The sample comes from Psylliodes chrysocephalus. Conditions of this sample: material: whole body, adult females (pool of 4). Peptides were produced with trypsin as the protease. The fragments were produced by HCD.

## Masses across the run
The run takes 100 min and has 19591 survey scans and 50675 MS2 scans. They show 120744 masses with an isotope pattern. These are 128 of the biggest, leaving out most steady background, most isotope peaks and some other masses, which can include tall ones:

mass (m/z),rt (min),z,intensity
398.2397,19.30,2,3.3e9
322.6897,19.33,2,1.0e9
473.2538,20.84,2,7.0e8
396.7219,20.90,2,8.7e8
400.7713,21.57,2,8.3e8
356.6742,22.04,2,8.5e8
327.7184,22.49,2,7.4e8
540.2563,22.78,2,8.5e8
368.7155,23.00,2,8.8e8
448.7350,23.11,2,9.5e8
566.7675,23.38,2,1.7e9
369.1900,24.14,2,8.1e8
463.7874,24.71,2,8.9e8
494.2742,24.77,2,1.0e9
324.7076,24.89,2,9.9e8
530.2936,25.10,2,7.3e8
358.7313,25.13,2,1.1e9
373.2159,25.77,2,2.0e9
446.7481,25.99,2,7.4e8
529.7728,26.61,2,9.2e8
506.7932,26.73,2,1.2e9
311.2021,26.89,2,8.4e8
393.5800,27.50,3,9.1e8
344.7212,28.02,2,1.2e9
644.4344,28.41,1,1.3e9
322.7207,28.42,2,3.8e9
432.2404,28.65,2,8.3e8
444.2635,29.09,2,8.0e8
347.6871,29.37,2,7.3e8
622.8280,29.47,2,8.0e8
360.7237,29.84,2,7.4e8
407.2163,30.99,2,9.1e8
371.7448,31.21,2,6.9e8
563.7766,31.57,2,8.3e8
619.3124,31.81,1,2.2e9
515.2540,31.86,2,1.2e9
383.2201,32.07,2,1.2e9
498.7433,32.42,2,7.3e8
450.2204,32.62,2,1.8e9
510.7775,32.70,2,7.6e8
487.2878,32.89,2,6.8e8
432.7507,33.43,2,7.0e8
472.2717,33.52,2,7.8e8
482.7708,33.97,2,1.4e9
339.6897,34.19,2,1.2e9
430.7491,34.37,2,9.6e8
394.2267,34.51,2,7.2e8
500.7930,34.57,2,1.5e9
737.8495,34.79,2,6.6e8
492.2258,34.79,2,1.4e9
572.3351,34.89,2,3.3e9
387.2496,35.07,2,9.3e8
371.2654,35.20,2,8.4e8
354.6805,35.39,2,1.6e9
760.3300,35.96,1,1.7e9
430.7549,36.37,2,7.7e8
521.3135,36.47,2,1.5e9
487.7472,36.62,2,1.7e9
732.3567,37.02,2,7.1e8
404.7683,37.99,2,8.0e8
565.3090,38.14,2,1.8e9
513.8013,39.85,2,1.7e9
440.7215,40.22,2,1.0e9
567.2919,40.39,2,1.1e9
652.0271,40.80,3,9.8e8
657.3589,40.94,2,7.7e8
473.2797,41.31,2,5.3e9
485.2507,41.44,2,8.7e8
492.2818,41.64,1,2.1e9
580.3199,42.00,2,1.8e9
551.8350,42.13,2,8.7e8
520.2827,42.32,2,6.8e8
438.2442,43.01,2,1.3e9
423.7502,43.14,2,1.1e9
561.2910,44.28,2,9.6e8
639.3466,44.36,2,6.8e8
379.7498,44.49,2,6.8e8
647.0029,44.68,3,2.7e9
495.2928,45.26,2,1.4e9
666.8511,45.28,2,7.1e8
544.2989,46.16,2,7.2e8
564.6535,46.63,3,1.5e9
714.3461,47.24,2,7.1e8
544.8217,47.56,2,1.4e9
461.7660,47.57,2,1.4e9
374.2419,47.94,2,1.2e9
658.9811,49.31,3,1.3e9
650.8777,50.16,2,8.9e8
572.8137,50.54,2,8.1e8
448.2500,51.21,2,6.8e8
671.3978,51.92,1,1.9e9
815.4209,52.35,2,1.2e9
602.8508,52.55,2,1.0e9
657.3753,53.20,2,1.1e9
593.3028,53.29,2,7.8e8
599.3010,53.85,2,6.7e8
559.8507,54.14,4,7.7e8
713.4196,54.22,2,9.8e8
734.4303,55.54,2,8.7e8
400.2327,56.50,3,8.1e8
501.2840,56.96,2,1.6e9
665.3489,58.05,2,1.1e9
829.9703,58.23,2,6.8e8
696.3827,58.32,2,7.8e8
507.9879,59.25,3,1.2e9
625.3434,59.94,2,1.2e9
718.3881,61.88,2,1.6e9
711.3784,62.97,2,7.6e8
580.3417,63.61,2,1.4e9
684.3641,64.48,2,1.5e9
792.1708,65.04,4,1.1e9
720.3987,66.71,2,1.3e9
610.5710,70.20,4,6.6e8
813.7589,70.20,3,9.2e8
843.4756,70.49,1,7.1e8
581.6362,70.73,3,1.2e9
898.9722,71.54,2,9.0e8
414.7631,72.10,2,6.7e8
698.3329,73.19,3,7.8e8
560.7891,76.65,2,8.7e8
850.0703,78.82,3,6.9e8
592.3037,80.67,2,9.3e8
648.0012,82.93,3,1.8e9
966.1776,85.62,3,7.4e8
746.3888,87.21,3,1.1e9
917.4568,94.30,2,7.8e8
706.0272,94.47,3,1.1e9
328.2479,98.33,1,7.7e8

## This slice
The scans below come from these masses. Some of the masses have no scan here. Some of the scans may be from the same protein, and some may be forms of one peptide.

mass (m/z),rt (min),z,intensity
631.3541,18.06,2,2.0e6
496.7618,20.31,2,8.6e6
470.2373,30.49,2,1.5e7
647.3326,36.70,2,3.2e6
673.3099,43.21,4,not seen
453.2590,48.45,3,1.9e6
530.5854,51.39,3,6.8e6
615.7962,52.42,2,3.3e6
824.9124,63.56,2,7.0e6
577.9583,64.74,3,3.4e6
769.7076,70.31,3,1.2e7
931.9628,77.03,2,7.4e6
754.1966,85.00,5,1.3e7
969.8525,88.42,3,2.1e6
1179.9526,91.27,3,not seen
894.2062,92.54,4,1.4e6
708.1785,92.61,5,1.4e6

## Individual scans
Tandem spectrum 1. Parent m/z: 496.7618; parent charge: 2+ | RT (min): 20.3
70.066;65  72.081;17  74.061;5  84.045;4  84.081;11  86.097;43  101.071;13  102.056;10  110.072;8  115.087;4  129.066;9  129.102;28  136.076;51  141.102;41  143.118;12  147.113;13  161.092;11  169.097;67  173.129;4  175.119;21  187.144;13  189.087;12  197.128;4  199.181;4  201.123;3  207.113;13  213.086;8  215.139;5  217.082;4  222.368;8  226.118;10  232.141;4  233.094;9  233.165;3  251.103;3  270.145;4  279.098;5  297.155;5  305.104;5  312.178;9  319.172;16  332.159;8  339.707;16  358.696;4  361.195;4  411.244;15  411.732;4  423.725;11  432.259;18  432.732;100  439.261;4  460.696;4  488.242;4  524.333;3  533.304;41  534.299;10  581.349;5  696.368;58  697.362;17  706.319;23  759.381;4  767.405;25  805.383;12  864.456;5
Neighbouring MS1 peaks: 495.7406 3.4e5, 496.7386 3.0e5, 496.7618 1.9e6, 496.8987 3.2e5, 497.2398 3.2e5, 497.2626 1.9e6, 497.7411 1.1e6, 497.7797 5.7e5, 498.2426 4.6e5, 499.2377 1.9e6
Call: GAPAYTISGR
ID confidence: 0.99
From: Outer dense fiber protein 3 (PSYICH_LOCUS11298, A0A9P0D656)
Ion assignments: y8^2+ = 432.732 | internal-AP = 169.097 | imm. P = 70.066 | y6 = 696.368 | imm. Y = 136.076 | imm. L/I = 86.097 | y5 = 533.304 | internal-AP-CO = 141.102 | y7 = 767.405 | y1 = 175.119 | y4 = 432.259 | y3 = 319.172 | internal-TI-CO = 187.144 | a2 = 101.071 | y8-H2O^2+ = 423.725 | b3 = 226.118 | b2 = 129.066 | internal-PAY = 332.159 | y8 = 864.456 | internal-TI = 215.139 | b4 = 297.155 | imm. T = 74.061 | internal-IS-CO = 173.129 | y2 = 232.141 | internal-TI-H2O = 197.128 | internal-IS = 201.123

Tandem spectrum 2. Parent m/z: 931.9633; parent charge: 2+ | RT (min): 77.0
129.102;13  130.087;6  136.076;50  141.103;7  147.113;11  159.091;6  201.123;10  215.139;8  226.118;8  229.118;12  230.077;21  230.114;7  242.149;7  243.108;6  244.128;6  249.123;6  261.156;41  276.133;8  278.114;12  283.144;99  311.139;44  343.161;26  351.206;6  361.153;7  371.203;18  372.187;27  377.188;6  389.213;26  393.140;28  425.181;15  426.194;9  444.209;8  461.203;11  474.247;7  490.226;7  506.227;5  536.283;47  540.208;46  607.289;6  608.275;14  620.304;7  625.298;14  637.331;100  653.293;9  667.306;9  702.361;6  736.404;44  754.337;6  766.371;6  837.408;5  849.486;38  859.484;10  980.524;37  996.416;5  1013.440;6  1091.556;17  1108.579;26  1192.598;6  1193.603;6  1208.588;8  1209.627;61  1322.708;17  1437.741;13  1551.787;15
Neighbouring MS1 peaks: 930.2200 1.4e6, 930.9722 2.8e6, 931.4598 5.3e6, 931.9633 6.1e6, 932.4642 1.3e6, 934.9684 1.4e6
Call: FYNDLTQMLVTFQNK selected as M+1
ID confidence: 0.99
From: BRO1 domain-containing protein (PSYICH_LOCUS7960, A0A9P0CPY3)
Ion assignments: y5 = 637.331 | a2 = 283.144 | y10 = 1209.627 | imm. Y = 136.076 | y4 = 536.283 | b4 = 540.208 | y6 = 736.404 | b2 = 311.139 | y2 = 261.156 | y7 = 849.486 | y8 = 980.524 | internal-YND = 393.140 | y3-NH3 = 372.187 | y3 = 389.213 | internal-NDL = 343.161 | y9 = 1108.579 | internal-ND = 230.077 | y3-H2O = 371.203 | y9-NH3 = 1091.556 | y11 = 1322.708 | y13 = 1551.787 | b3 = 425.181 | a5 = 625.298 | y1-H2O = 129.102 | y12 = 1437.741 | internal-DL = 229.118 | internal-YN = 278.114 | y1 = 147.113 | internal-VT = 201.123 | b5 = 653.293 | internal-FQ = 276.133 | internal-LT = 215.139 | internal-NDLT = 444.209 | internal-TQM = 361.153 | internal-TQ = 230.114 | y5-NH3 = 620.304 | b8 = 1013.440 | internal-QN = 243.108 | y10-NH3 M+1 = 1193.603 | y1-NH3 = 130.087 | y10-NH3 = 1192.598 | b6 = 754.337 | internal-TF = 249.123 | y2-NH3 = 244.128 | b8-NH3 = 996.416 | internal-YNDL = 506.227

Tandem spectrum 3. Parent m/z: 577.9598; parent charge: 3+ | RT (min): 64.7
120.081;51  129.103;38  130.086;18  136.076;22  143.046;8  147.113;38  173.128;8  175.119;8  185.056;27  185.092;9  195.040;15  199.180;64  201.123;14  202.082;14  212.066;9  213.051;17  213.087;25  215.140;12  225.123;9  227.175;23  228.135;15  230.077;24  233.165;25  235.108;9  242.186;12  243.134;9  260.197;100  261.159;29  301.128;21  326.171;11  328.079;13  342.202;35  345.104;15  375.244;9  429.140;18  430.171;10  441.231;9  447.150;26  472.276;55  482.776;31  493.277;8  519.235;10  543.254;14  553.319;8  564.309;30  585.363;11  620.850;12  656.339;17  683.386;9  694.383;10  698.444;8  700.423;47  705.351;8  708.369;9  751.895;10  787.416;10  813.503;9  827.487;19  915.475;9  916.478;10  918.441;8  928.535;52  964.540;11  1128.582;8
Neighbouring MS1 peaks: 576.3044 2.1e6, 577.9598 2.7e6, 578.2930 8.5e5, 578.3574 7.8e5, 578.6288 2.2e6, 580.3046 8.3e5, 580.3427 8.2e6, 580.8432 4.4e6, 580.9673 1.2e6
Call: DNDFIYHEIIPDIK
ID confidence: 0.99
From: BRO1 domain-containing protein (PSYICH_LOCUS7960, A0A9P0CPY3)
Ion assignments: y2 = 260.197 | internal-II-CO = 199.180 | y4 = 472.276 | imm. F = 120.081 | y1-H2O = 129.103 | y1 = 147.113 | y8^2+ = 482.776 | y9^2+ = 564.309 | internal-FI = 261.159 | internal-PD = 213.087 | internal-FI-CO = 233.165 | b2 = 230.077 | internal-II = 227.175 | imm. Y = 136.076 | internal-YH = 301.128 | y7 = 827.487 | y1-NH3 = 130.086 | b2-NH3 = 213.051 | b3 = 345.104 | internal-IYHE = 543.254 | a2 = 202.082 | b3-NH3 = 328.079 | y10^2+ = 620.850 | y2-H2O = 242.186 | internal-EI-CO = 215.140 | internal-IPD = 326.171 | y8 = 964.540 | y5 = 585.363 | internal-YHE = 430.171 | y11^2+ = 694.383 | y12^2+ = 751.895 | internal-PD-CO = 185.092 | internal-EI-H2O = 225.123 | internal-EI = 243.134 | b2-H2O = 212.066 | internal-HEII = 493.277 | y6 = 698.444

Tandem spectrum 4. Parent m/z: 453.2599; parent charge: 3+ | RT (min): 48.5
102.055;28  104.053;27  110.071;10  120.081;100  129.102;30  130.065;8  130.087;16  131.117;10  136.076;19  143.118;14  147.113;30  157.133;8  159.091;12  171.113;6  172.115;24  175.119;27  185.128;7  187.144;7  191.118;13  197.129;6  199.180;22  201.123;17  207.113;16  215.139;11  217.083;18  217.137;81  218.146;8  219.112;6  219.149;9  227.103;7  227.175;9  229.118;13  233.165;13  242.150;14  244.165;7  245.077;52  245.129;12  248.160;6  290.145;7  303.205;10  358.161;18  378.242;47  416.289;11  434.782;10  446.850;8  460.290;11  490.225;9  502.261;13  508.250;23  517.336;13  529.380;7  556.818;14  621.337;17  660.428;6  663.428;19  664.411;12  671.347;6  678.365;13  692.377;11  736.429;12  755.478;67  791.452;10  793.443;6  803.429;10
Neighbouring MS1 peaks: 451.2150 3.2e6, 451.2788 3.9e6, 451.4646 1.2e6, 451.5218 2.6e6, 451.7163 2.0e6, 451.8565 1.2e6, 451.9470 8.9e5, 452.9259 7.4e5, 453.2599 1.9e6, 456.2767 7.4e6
Call: MIDELPELLKR selected as M+1
ID confidence: 0.98
From: BRO1 domain-containing protein (PSYICH_LOCUS7960, A0A9P0CPY3)
Ion assignments: a2 = 217.137 | y6 = 755.478 | y6^2+ = 378.242 | imm. E = 102.055 | y1 = 175.119 | imm. M = 104.053 | internal-IDE = 358.161 | y9^2+ = 556.818 | b2 = 245.129 | y7^2+ = 434.782 | y4 = 529.380

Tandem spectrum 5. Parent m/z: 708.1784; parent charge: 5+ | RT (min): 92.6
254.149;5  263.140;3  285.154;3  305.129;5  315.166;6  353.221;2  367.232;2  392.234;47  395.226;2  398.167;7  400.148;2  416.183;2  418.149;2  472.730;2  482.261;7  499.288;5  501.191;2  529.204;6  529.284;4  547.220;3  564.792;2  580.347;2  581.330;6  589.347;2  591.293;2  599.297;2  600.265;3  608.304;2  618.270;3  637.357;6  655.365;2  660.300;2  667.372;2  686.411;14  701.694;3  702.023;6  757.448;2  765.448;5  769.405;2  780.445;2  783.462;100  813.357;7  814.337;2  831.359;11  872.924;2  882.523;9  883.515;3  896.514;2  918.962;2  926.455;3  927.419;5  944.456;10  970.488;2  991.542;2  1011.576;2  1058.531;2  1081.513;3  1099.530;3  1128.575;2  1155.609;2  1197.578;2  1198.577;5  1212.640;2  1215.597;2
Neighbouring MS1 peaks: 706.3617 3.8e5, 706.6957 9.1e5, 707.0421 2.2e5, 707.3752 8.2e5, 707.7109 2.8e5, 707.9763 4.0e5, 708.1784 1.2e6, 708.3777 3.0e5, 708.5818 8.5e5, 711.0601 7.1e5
Call: EASQMLNGLLASLNLPAAIEVTSGGSEVPPSILEK selected as M+1
ID confidence: 0.85
From: BRO1 domain-containing protein (PSYICH_LOCUS7960, A0A9P0CPY3)
Ion assignments: y7 = 783.462 | y7^2+ = 392.234 | y6 = 686.411 | b8 = 831.359 | b9 = 944.456 | y8 = 882.523 | internal-PAAIE = 482.261 | b8-H2O = 813.357 | b4-H2O = 398.167 | internal-PAAIEV = 581.330 | internal-SLN = 315.166 | internal-PPSILE = 637.357 | b5-H2O = 529.204 | y7-H2O = 765.448 | b9-NH3 = 927.419 | b12-NH3 = 1198.577 | b9-H2O = 926.455 | internal-LNG = 285.154 | b5 = 547.220 | b8-NH3 = 814.337 | b12-H2O = 1197.578 | b6 = 660.300 | y9 = 1011.576 | y12 = 1212.640 | y11 = 1155.609 | internal-LPAA = 353.221 | b4 = 416.183 | b11 = 1128.575 | y5 = 589.347 | b12 = 1215.597

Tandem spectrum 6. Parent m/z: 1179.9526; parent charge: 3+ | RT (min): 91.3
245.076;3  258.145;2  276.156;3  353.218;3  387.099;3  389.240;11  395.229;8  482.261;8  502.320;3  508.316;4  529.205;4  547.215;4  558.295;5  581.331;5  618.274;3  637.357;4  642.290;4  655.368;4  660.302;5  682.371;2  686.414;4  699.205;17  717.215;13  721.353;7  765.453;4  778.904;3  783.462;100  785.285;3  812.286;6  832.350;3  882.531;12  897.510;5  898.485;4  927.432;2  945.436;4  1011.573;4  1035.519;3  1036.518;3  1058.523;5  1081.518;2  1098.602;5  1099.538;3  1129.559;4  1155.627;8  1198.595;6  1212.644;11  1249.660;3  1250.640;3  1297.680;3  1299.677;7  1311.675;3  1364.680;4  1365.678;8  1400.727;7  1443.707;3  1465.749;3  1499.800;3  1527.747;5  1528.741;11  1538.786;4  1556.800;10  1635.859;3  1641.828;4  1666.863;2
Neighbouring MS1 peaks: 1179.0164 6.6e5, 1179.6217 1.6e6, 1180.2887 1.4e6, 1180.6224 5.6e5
Call: EASQMLN[Deamidated]GLLASLNLPAAIEVTSGGSEVPPSILEK selected as M+1
ID confidence: 0.90
From: BRO1 domain-containing protein (PSYICH_LOCUS7960, A0A9P0CPY3)
Ion assignments: y7 = 783.462 | y8 = 882.531 | y12 = 1212.644 | y3 = 389.240 | b15 = 1556.800 | internal-PPSI = 395.229 | y11 = 1155.627 | internal-PAAIE = 482.261 | y14 = 1400.727 | y13 = 1299.677 | b6 = 660.302 | y10 = 1098.602 | internal-PAAIEV = 581.331 | b10 = 1058.523 | internal-PPSILE = 637.357 | b11 = 1129.559 | b15-H2O = 1538.786 | y9 = 1011.573 | y6 = 686.414 | b9 = 945.436 | b5-H2O = 529.205 | internal-PPSIL = 508.316 | b6-H2O = 642.290 | b5 = 547.215 | y7-H2O = 765.453 | internal-LPAA = 353.218 | y15 = 1499.800 | y2 = 276.156 | b14 = 1443.707 | b13-H2O = 1311.675 | y4 = 502.320 | b8 = 832.350 | y2-H2O = 258.145 | b9-H2O = 927.432

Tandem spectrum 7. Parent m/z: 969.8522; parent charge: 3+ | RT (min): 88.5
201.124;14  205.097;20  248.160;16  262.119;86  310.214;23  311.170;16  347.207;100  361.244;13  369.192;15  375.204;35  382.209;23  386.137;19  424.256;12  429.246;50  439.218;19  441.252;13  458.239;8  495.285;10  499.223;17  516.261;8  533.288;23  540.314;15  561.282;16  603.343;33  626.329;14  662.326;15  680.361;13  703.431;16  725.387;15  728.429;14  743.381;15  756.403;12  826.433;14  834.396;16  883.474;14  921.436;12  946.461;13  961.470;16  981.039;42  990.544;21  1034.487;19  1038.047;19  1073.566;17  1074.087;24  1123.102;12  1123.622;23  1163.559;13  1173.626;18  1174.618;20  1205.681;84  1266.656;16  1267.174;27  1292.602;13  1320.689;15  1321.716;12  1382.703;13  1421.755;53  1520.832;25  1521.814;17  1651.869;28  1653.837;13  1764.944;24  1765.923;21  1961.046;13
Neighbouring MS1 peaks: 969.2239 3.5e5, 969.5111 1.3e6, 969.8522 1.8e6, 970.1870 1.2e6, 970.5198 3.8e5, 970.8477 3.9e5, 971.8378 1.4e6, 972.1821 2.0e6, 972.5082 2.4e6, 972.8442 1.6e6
Call: FGGIWTVANPVLMVTDPEYIKDVLTK selected as M+1
ID confidence: 0.99
From: Cytochrome P450 (PSYICH_LOCUS799, A0A9P0CHW7)
Ion assignments: a4 = 347.207 | b3 = 262.119 | y10 = 1205.681 | y12 = 1421.755 | y17^2+ = 981.039 | b4 = 375.204 | y10^2+ = 603.343 | y14 = 1651.869 | y13 = 1520.832 | y15 = 1764.944 | internal-VANP = 382.209 | a5 = 533.288 | internal-PVL = 310.214 | b2 = 205.097 | y18^2+ = 1038.047 | y21^2+ = 1173.626 | y19^2+ = 1073.566 | b5 = 561.282 | internal-NPV = 311.170 | y22^2+ = 1266.656 | y6 = 703.431 | y2 = 248.160 | y11 = 1320.689 | b6 = 662.326 | b7-H2O = 743.381 | internal-TV = 201.124 | y14^2+ = 826.433 | y17 = 1961.046 | y3 = 361.244 | b9 = 946.461 | internal-PVLM = 441.252 | internal-NPVL = 424.256 | y20^2+ = 1123.102 | internal-GIWT = 458.239

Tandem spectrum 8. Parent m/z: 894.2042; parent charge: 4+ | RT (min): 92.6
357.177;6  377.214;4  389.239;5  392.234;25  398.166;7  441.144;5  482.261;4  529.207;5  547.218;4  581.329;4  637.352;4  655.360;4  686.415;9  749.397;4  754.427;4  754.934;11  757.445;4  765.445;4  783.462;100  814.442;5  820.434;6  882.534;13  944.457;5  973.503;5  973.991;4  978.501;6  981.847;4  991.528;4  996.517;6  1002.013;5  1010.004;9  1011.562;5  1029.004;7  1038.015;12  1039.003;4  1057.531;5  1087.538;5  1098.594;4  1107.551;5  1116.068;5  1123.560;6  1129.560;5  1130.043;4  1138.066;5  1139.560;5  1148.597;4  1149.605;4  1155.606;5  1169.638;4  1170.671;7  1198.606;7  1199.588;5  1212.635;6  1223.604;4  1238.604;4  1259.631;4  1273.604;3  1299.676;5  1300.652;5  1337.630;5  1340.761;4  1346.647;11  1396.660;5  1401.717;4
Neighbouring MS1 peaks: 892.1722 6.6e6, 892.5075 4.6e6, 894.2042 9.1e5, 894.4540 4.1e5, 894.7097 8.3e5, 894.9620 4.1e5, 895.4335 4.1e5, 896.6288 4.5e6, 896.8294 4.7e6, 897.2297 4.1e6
Call: EASQMLNGLLASLNLPAAIEVTSGGSEVPPSILEK with a calcium ion in place of two protons (+37.947 Da) (unlocalised)
ID confidence: 0.40
From: BRO1 domain-containing protein (PSYICH_LOCUS7960, A0A9P0CPY3), if the peptide is right
Ion assignments: y7 = 783.462 | y7^2+ = 392.234 | y8 = 882.534 | y20^2+ = 1010.004 | y6 = 686.415 | b4-H2O = 398.166 | y12 = 1212.635 | y22^2+ = 1123.560 | y9 = 1011.562 | b5-H2O = 529.207 | b9 = 944.457 | y13 = 1299.676 | y3 = 389.239 | y11 = 1155.606 | b10 = 1057.531 | y24^2+ = 1223.604 | internal-PPSILE = 637.352 | y10 = 1098.594 | b5 = 547.218 | y7-H2O = 765.445

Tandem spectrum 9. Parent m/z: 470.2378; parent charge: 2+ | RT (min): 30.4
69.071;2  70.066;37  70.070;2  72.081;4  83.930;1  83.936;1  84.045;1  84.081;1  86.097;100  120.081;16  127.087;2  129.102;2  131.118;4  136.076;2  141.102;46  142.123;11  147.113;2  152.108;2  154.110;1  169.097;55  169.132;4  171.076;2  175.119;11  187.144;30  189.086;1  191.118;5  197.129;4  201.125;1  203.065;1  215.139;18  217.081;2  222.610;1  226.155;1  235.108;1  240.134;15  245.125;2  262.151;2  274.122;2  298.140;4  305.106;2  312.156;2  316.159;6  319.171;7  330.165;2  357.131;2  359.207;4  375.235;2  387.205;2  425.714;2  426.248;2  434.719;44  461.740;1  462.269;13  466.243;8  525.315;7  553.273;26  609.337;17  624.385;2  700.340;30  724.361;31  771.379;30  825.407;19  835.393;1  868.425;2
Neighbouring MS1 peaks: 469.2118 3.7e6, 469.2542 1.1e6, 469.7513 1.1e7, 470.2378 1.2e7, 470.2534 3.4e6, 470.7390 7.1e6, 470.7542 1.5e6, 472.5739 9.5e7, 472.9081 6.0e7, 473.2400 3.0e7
Call: APAFSFGSR
ID confidence: 0.99
From: Outer dense fiber protein 3 (PSYICH_LOCUS11298, A0A9P0D656)
Ion assignments: b2 = 169.097 | a2 = 141.102 | y8^2+ = 434.719 | imm. P = 70.066 | y6 = 700.340 | y7 = 771.379 | y5 = 553.273 | imm. F = 120.081 | b3 = 240.134 | y1 = 175.119 | y4 = 466.243 | y3 = 319.171 | a4 = 359.207 | y2 = 262.151 | y8-H2O^2+ = 425.714 | y8 = 868.425 | y2-NH3 = 245.125 | b4 = 387.205 | internal-FS = 235.108
Another precursor seems to contribute: ITDFSLSR/2 at m/z 469.75, with b2 = 215.139 | b3 = 330.165 | y3 = 375.235 | y4 = 462.269 | y5 = 609.337 | y6 = 724.361 | y7 = 825.407

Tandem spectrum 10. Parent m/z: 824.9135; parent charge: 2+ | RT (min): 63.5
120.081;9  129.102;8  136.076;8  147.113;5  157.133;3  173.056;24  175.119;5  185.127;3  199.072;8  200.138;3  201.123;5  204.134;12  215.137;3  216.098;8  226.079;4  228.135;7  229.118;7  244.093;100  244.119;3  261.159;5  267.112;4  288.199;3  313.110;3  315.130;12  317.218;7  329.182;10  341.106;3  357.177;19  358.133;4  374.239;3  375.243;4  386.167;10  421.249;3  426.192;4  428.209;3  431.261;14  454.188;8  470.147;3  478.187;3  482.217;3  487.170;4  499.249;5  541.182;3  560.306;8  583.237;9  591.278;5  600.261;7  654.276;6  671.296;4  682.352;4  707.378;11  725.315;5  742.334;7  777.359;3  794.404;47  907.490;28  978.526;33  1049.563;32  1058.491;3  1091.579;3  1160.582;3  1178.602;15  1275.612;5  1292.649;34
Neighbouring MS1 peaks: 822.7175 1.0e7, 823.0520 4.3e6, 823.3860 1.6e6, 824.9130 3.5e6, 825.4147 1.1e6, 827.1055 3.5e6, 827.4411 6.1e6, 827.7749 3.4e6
Call: DGAINEAAISFENLGK
ID confidence: 0.99
From: BRO1 domain-containing protein (PSYICH_LOCUS7960, A0A9P0CPY3)
Ion assignments: b3 = 244.093 | y7 = 794.404 | y12 = 1292.649 | y9 = 978.526 | y10 = 1049.563 | y8 = 907.490 | b2 = 173.056 | b4 = 357.177 | y11 = 1178.602 | y4 = 431.261 | internal-NEA = 315.130 | y2 = 204.134 | y6 = 707.378 | a4 = 329.182 | internal-NEAA = 386.167 | b6-NH3 = 583.237 | imm. F = 120.081 | a3 = 216.098 | y5 = 560.306 | b5-NH3 = 454.188 | y1-H2O = 129.102 | internal-IN = 228.135 | y3 = 317.218 | b8 = 742.334 | b6 = 600.261 | b7-NH3 = 654.276 | y1 = 147.113 | internal-IS = 201.123 | b8-NH3 = 725.315 | y12-NH3 = 1275.612 | b7 = 671.296 | b3-H2O = 226.079 | internal-IN-CO = 200.138 | internal-AI-CO = 157.133 | internal-AI = 185.127

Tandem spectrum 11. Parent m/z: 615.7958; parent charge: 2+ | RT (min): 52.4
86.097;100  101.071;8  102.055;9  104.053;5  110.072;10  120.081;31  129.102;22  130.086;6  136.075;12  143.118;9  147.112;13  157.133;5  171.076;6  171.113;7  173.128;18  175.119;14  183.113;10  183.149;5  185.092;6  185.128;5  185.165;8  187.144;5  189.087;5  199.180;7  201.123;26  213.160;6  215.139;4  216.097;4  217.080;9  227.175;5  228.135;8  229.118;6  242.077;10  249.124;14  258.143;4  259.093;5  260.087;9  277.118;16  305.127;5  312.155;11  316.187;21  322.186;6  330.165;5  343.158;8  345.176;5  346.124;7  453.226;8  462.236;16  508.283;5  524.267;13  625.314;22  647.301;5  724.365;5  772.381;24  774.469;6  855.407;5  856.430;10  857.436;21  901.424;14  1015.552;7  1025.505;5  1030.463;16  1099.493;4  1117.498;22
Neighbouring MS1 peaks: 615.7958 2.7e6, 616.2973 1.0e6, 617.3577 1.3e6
Call: FEVMYVPSMK
ID confidence: 0.98
From: K Homology domain-containing protein (PSYICH_LOCUS2350, A0A9P0G7W7)
Ion assignments: imm. F = 120.081 | y1-H2O = 129.102 | b2 = 277.118 | y4 = 462.236 | a2 = 249.124 | y1 = 147.112 | imm. Y = 136.075 | imm. E = 102.055 | y1-NH3 = 130.086 | imm. M = 104.053 | y6 = 724.365 | y7 = 855.407

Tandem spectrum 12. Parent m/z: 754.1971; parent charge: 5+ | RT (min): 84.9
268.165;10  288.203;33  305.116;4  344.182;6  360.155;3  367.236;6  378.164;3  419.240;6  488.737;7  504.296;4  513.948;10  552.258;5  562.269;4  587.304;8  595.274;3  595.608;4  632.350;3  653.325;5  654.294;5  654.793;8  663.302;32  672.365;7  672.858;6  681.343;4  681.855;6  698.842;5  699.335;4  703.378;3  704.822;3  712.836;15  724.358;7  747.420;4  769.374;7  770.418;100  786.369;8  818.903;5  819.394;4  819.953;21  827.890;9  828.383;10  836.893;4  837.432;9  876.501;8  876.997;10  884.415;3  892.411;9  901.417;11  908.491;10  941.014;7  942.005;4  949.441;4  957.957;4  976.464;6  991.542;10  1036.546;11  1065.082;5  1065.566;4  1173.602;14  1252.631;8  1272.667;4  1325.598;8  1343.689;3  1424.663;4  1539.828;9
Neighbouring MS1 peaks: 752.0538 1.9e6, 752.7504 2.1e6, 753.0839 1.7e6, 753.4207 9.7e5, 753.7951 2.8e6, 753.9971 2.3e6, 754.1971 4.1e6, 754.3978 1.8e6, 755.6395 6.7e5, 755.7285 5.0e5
Call: VLPLAHPMSQNFSDVFTELVPVAVHQALASYDIR selected as M+2
ID confidence: 0.90
From: BRO1 domain-containing protein (PSYICH_LOCUS7960, A0A9P0CPY3)
Ion assignments: y14^2+ = 770.418 | y2 = 288.203 | y15^2+ = 819.953 | y10 = 1173.602 | y9 = 1036.546 | y14^3+ = 513.948 | internal-PVA = 268.165 | y16^2+ M+1 = 876.997 | y8 = 908.491 | y18^2+ = 991.542 | y14 = 1539.828 | y7 = 837.432 | y10^2+ = 587.304 | y16^2+ = 876.501 | y12^2+ = 672.365 | y6 = 724.358 | y17^2+ = 941.014 | b14^2+ = 769.374 | internal-TEL = 344.182 | internal-PLAH = 419.240 | internal-VPVA = 367.236 | b15^2+ = 818.903 | y5 = 653.325 | y19^2+ = 1065.082 | y11 = 1272.667 | internal-PVAVH = 504.296 | y12 = 1343.689 | internal-FTE = 378.164 | internal-PVAVHQ = 632.350 | internal-FTE-H2O = 360.155

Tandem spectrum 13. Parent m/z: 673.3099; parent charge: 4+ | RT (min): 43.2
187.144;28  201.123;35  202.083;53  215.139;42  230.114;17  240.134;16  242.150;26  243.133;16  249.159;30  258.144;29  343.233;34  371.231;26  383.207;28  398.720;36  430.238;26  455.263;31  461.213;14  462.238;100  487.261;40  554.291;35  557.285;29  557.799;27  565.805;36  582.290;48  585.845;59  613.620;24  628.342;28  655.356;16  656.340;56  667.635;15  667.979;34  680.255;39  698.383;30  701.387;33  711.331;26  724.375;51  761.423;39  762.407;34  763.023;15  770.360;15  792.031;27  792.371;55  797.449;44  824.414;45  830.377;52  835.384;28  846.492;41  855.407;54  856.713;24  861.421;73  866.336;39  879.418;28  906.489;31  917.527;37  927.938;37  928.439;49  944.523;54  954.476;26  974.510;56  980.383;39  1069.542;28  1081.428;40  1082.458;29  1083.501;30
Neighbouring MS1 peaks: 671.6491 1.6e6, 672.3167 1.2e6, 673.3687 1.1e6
Call: NSNSGGQNWRDDKFEVMYVPSMK selected as M+1
ID confidence: 0.85
From: K Homology domain-containing protein (PSYICH_LOCUS2350, A0A9P0G7W7)
Ion assignments: y4 = 462.238 | y20^3+ M+1 = 792.371 | y7 = 855.407 | b2 = 202.083 | y6 = 724.375 | y14^3+ = 582.290 | y9 = 1083.501 | y20^3+ = 792.031 | y8 = 954.476 | y19^3+ = 763.023

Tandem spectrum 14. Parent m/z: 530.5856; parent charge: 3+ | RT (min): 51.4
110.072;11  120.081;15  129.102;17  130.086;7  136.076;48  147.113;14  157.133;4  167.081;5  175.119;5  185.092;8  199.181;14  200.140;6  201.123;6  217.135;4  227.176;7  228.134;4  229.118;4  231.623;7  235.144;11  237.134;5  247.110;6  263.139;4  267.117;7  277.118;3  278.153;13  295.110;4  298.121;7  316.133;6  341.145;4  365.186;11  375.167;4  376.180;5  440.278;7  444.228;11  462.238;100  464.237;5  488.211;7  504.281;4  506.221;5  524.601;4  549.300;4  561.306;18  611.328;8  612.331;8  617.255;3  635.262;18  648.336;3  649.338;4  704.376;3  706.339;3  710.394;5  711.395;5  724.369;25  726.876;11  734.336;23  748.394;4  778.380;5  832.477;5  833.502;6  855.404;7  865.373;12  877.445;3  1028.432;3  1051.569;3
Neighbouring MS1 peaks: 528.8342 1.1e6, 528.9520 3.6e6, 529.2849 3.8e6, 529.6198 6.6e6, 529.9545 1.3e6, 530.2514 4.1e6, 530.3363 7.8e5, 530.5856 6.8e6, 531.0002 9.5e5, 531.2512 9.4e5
Call: DDKFEVMYVPSMK selected as M+1
ID confidence: 0.99
From: K Homology domain-containing protein (PSYICH_LOCUS2350, A0A9P0G7W7)
Ion assignments: y4 = 462.238 | imm. Y = 136.076 | y6 = 724.369 | b6 = 734.336 | b5 = 635.262 | y5 = 561.306 | y1-H2O = 129.102 | imm. F = 120.081 | y1 = 147.113 | y2 = 278.153 | b7 = 865.373 | y4-H2O = 444.228 | y3 = 365.186 | internal-YV-CO = 235.144 | internal-PS = 185.092 | y4^2+ = 231.623 | y7 = 855.404 | internal-PSM-H2O = 298.121 | internal-MY-CO = 267.117 | b4-H2O = 488.211 | y1-NH3 = 130.086 | internal-EV-CO = 201.123 | internal-PSM = 316.133 | b4 = 506.221 | internal-PS-H2O = 167.081 | b3-H2O = 341.145 | internal-MY = 295.110 | internal-YV = 263.139 | internal-EV = 229.118 | internal-KFEV = 504.281 | b5-H2O = 617.255 | internal-FE = 277.118 | b8 = 1028.432 | a6 = 706.339

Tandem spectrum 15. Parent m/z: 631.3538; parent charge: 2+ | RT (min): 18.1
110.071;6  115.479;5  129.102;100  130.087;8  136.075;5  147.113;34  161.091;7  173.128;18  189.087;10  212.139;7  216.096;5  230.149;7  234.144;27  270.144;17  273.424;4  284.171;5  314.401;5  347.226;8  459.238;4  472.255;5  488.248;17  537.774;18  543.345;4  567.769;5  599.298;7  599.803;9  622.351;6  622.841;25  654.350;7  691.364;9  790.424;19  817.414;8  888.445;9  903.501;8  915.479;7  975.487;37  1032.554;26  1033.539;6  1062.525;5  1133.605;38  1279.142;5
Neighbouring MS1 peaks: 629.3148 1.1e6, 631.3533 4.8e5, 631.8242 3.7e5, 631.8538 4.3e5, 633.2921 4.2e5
Call: KTEIVNTEISK
ID confidence: 0.99
From: BRO1 domain-containing protein (PSYICH_LOCUS7960, A0A9P0CPY3)
Ion assignments: y1-H2O = 129.102 | y10 = 1133.605 | y1 = 147.113 | y2 = 234.144 | y9 = 1032.554 | precursor-NH3^2+ = 622.841 | y7 = 790.424 | y6 = 691.364 | y1-NH3 = 130.087 | y8 = 903.501 | y3 = 347.226 | b2-H2O = 212.139 | b2 = 230.149 | b8 = 915.479 | precursor-H2O^2+ = 622.351 | internal-NT = 216.096 | y4-NH3 = 459.238

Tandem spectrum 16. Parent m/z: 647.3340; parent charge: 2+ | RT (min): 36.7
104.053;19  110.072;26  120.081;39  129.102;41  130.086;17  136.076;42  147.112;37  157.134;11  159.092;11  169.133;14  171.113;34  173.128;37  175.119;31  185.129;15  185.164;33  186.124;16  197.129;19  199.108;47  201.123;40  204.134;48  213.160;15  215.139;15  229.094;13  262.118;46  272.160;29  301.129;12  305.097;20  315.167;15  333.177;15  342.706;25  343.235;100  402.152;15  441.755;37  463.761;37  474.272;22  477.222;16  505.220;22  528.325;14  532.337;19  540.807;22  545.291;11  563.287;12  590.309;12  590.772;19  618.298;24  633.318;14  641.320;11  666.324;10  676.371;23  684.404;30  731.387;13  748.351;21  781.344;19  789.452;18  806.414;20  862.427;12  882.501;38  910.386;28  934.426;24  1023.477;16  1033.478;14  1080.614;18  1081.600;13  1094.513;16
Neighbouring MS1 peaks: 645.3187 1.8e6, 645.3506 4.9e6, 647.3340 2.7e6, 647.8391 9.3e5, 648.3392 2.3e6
Call: FGYHIIMVEGK
ID confidence: 0.99
From: Peptidyl-prolyl cis-trans isomerase (PSYICH_LOCUS3511, A0A9P0CNC1)
Ion assignments: y2 = 204.134 | imm. Y = 136.076 | y1-H2O = 129.102 | imm. F = 120.081 | y8^2+ = 463.761 | y1 = 147.112 | imm. H = 110.072 | b5 = 618.298 | y6 = 676.371 | b4 = 505.220 | imm. M = 104.053 | y7 = 789.452 | y1-NH3 = 130.086 | y2-H2O = 186.124 | a4 = 477.222 | y3 = 333.177 | y3-H2O = 315.167 | b6 = 731.387 | a5 = 590.309 | y5 = 563.287 | b7 = 862.427 | y9^2+ = 545.291

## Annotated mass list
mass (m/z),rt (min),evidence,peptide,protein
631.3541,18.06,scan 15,KTEIVNTEISK,BRO1 domain-containing protein (A0A9P0CPY3)
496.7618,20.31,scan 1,GAPAYTISGR,Outer dense fiber protein 3 (A0A9P0D656)
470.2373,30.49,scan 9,APAFSFGSR,Outer dense fiber protein 3 (A0A9P0D656)
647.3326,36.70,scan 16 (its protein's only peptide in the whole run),FGYHIIMVEGK,Peptidyl-prolyl cis-trans isomerase (A0A9P0CNC1) (rests on one peptide)
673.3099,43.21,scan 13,NSNSGGQNWRDDKFEVMYVPSMK selected as M+1,K Homology domain-containing protein (A0A9P0G7W7)
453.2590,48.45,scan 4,MIDELPELLKR selected as M+1,BRO1 domain-containing protein (A0A9P0CPY3)
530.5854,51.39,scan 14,DDKFEVMYVPSMK selected as M+1,K Homology domain-containing protein (A0A9P0G7W7)
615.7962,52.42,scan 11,FEVMYVPSMK,K Homology domain-containing protein (A0A9P0G7W7)
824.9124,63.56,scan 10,DGAINEAAISFENLGK,BRO1 domain-containing protein (A0A9P0CPY3)
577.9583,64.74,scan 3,DNDFIYHEIIPDIK,BRO1 domain-containing protein (A0A9P0CPY3)
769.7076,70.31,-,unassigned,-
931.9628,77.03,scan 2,FYNDLTQMLVTFQNK selected as M+1,BRO1 domain-containing protein (A0A9P0CPY3)
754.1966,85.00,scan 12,VLPLAHPMSQNFSDVFTELVPVAVHQALASYDIR selected as M+2,BRO1 domain-containing protein (A0A9P0CPY3)
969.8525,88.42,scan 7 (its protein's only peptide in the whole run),FGGIWTVANPVLMVTDPEYIKDVLTK selected as M+1,Cytochrome P450 (A0A9P0CHW7) (rests on one peptide)
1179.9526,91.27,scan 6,EASQMLN[Deamidated]GLLASLNLPAAIEVTSGGSEVPPSILEK selected as M+1,BRO1 domain-containing protein (A0A9P0CPY3)
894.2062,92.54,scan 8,"EASQMLNGLLASLNLPAAIEVTSGGSEVPPSILEK plus a calcium ion in place of two protons (+37.947 Da), site not determined (only a guess)","BRO1 domain-containing protein (A0A9P0CPY3), if the peptide is right"
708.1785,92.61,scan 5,EASQMLNGLLASLNLPAAIEVTSGGSEVPPSILEK selected as M+1,BRO1 domain-containing protein (A0A9P0CPY3)

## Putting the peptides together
- Scans 1 and 9: 2 peptides of Outer dense fiber protein 3 (PSYICH_LOCUS11298, A0A9P0D656). These scans cover residues 48-56 and 153-162 of its 255 residues.
- Scans 2, 3, 4, 5, 6, 10, 12 and 15: 7 peptides of BRO1 domain-containing protein (PSYICH_LOCUS7960, A0A9P0CPY3). These scans cover residues 149-162, 175-219, 222-256, 272-282, 426-441 and 509-523 of its 633 residues. Scan 8 may belong here too.
- Scans 11, 13 and 14: 3 peptides of K Homology domain-containing protein (PSYICH_LOCUS2350, A0A9P0G7W7). These scans cover residues 46-68 of its 130 residues.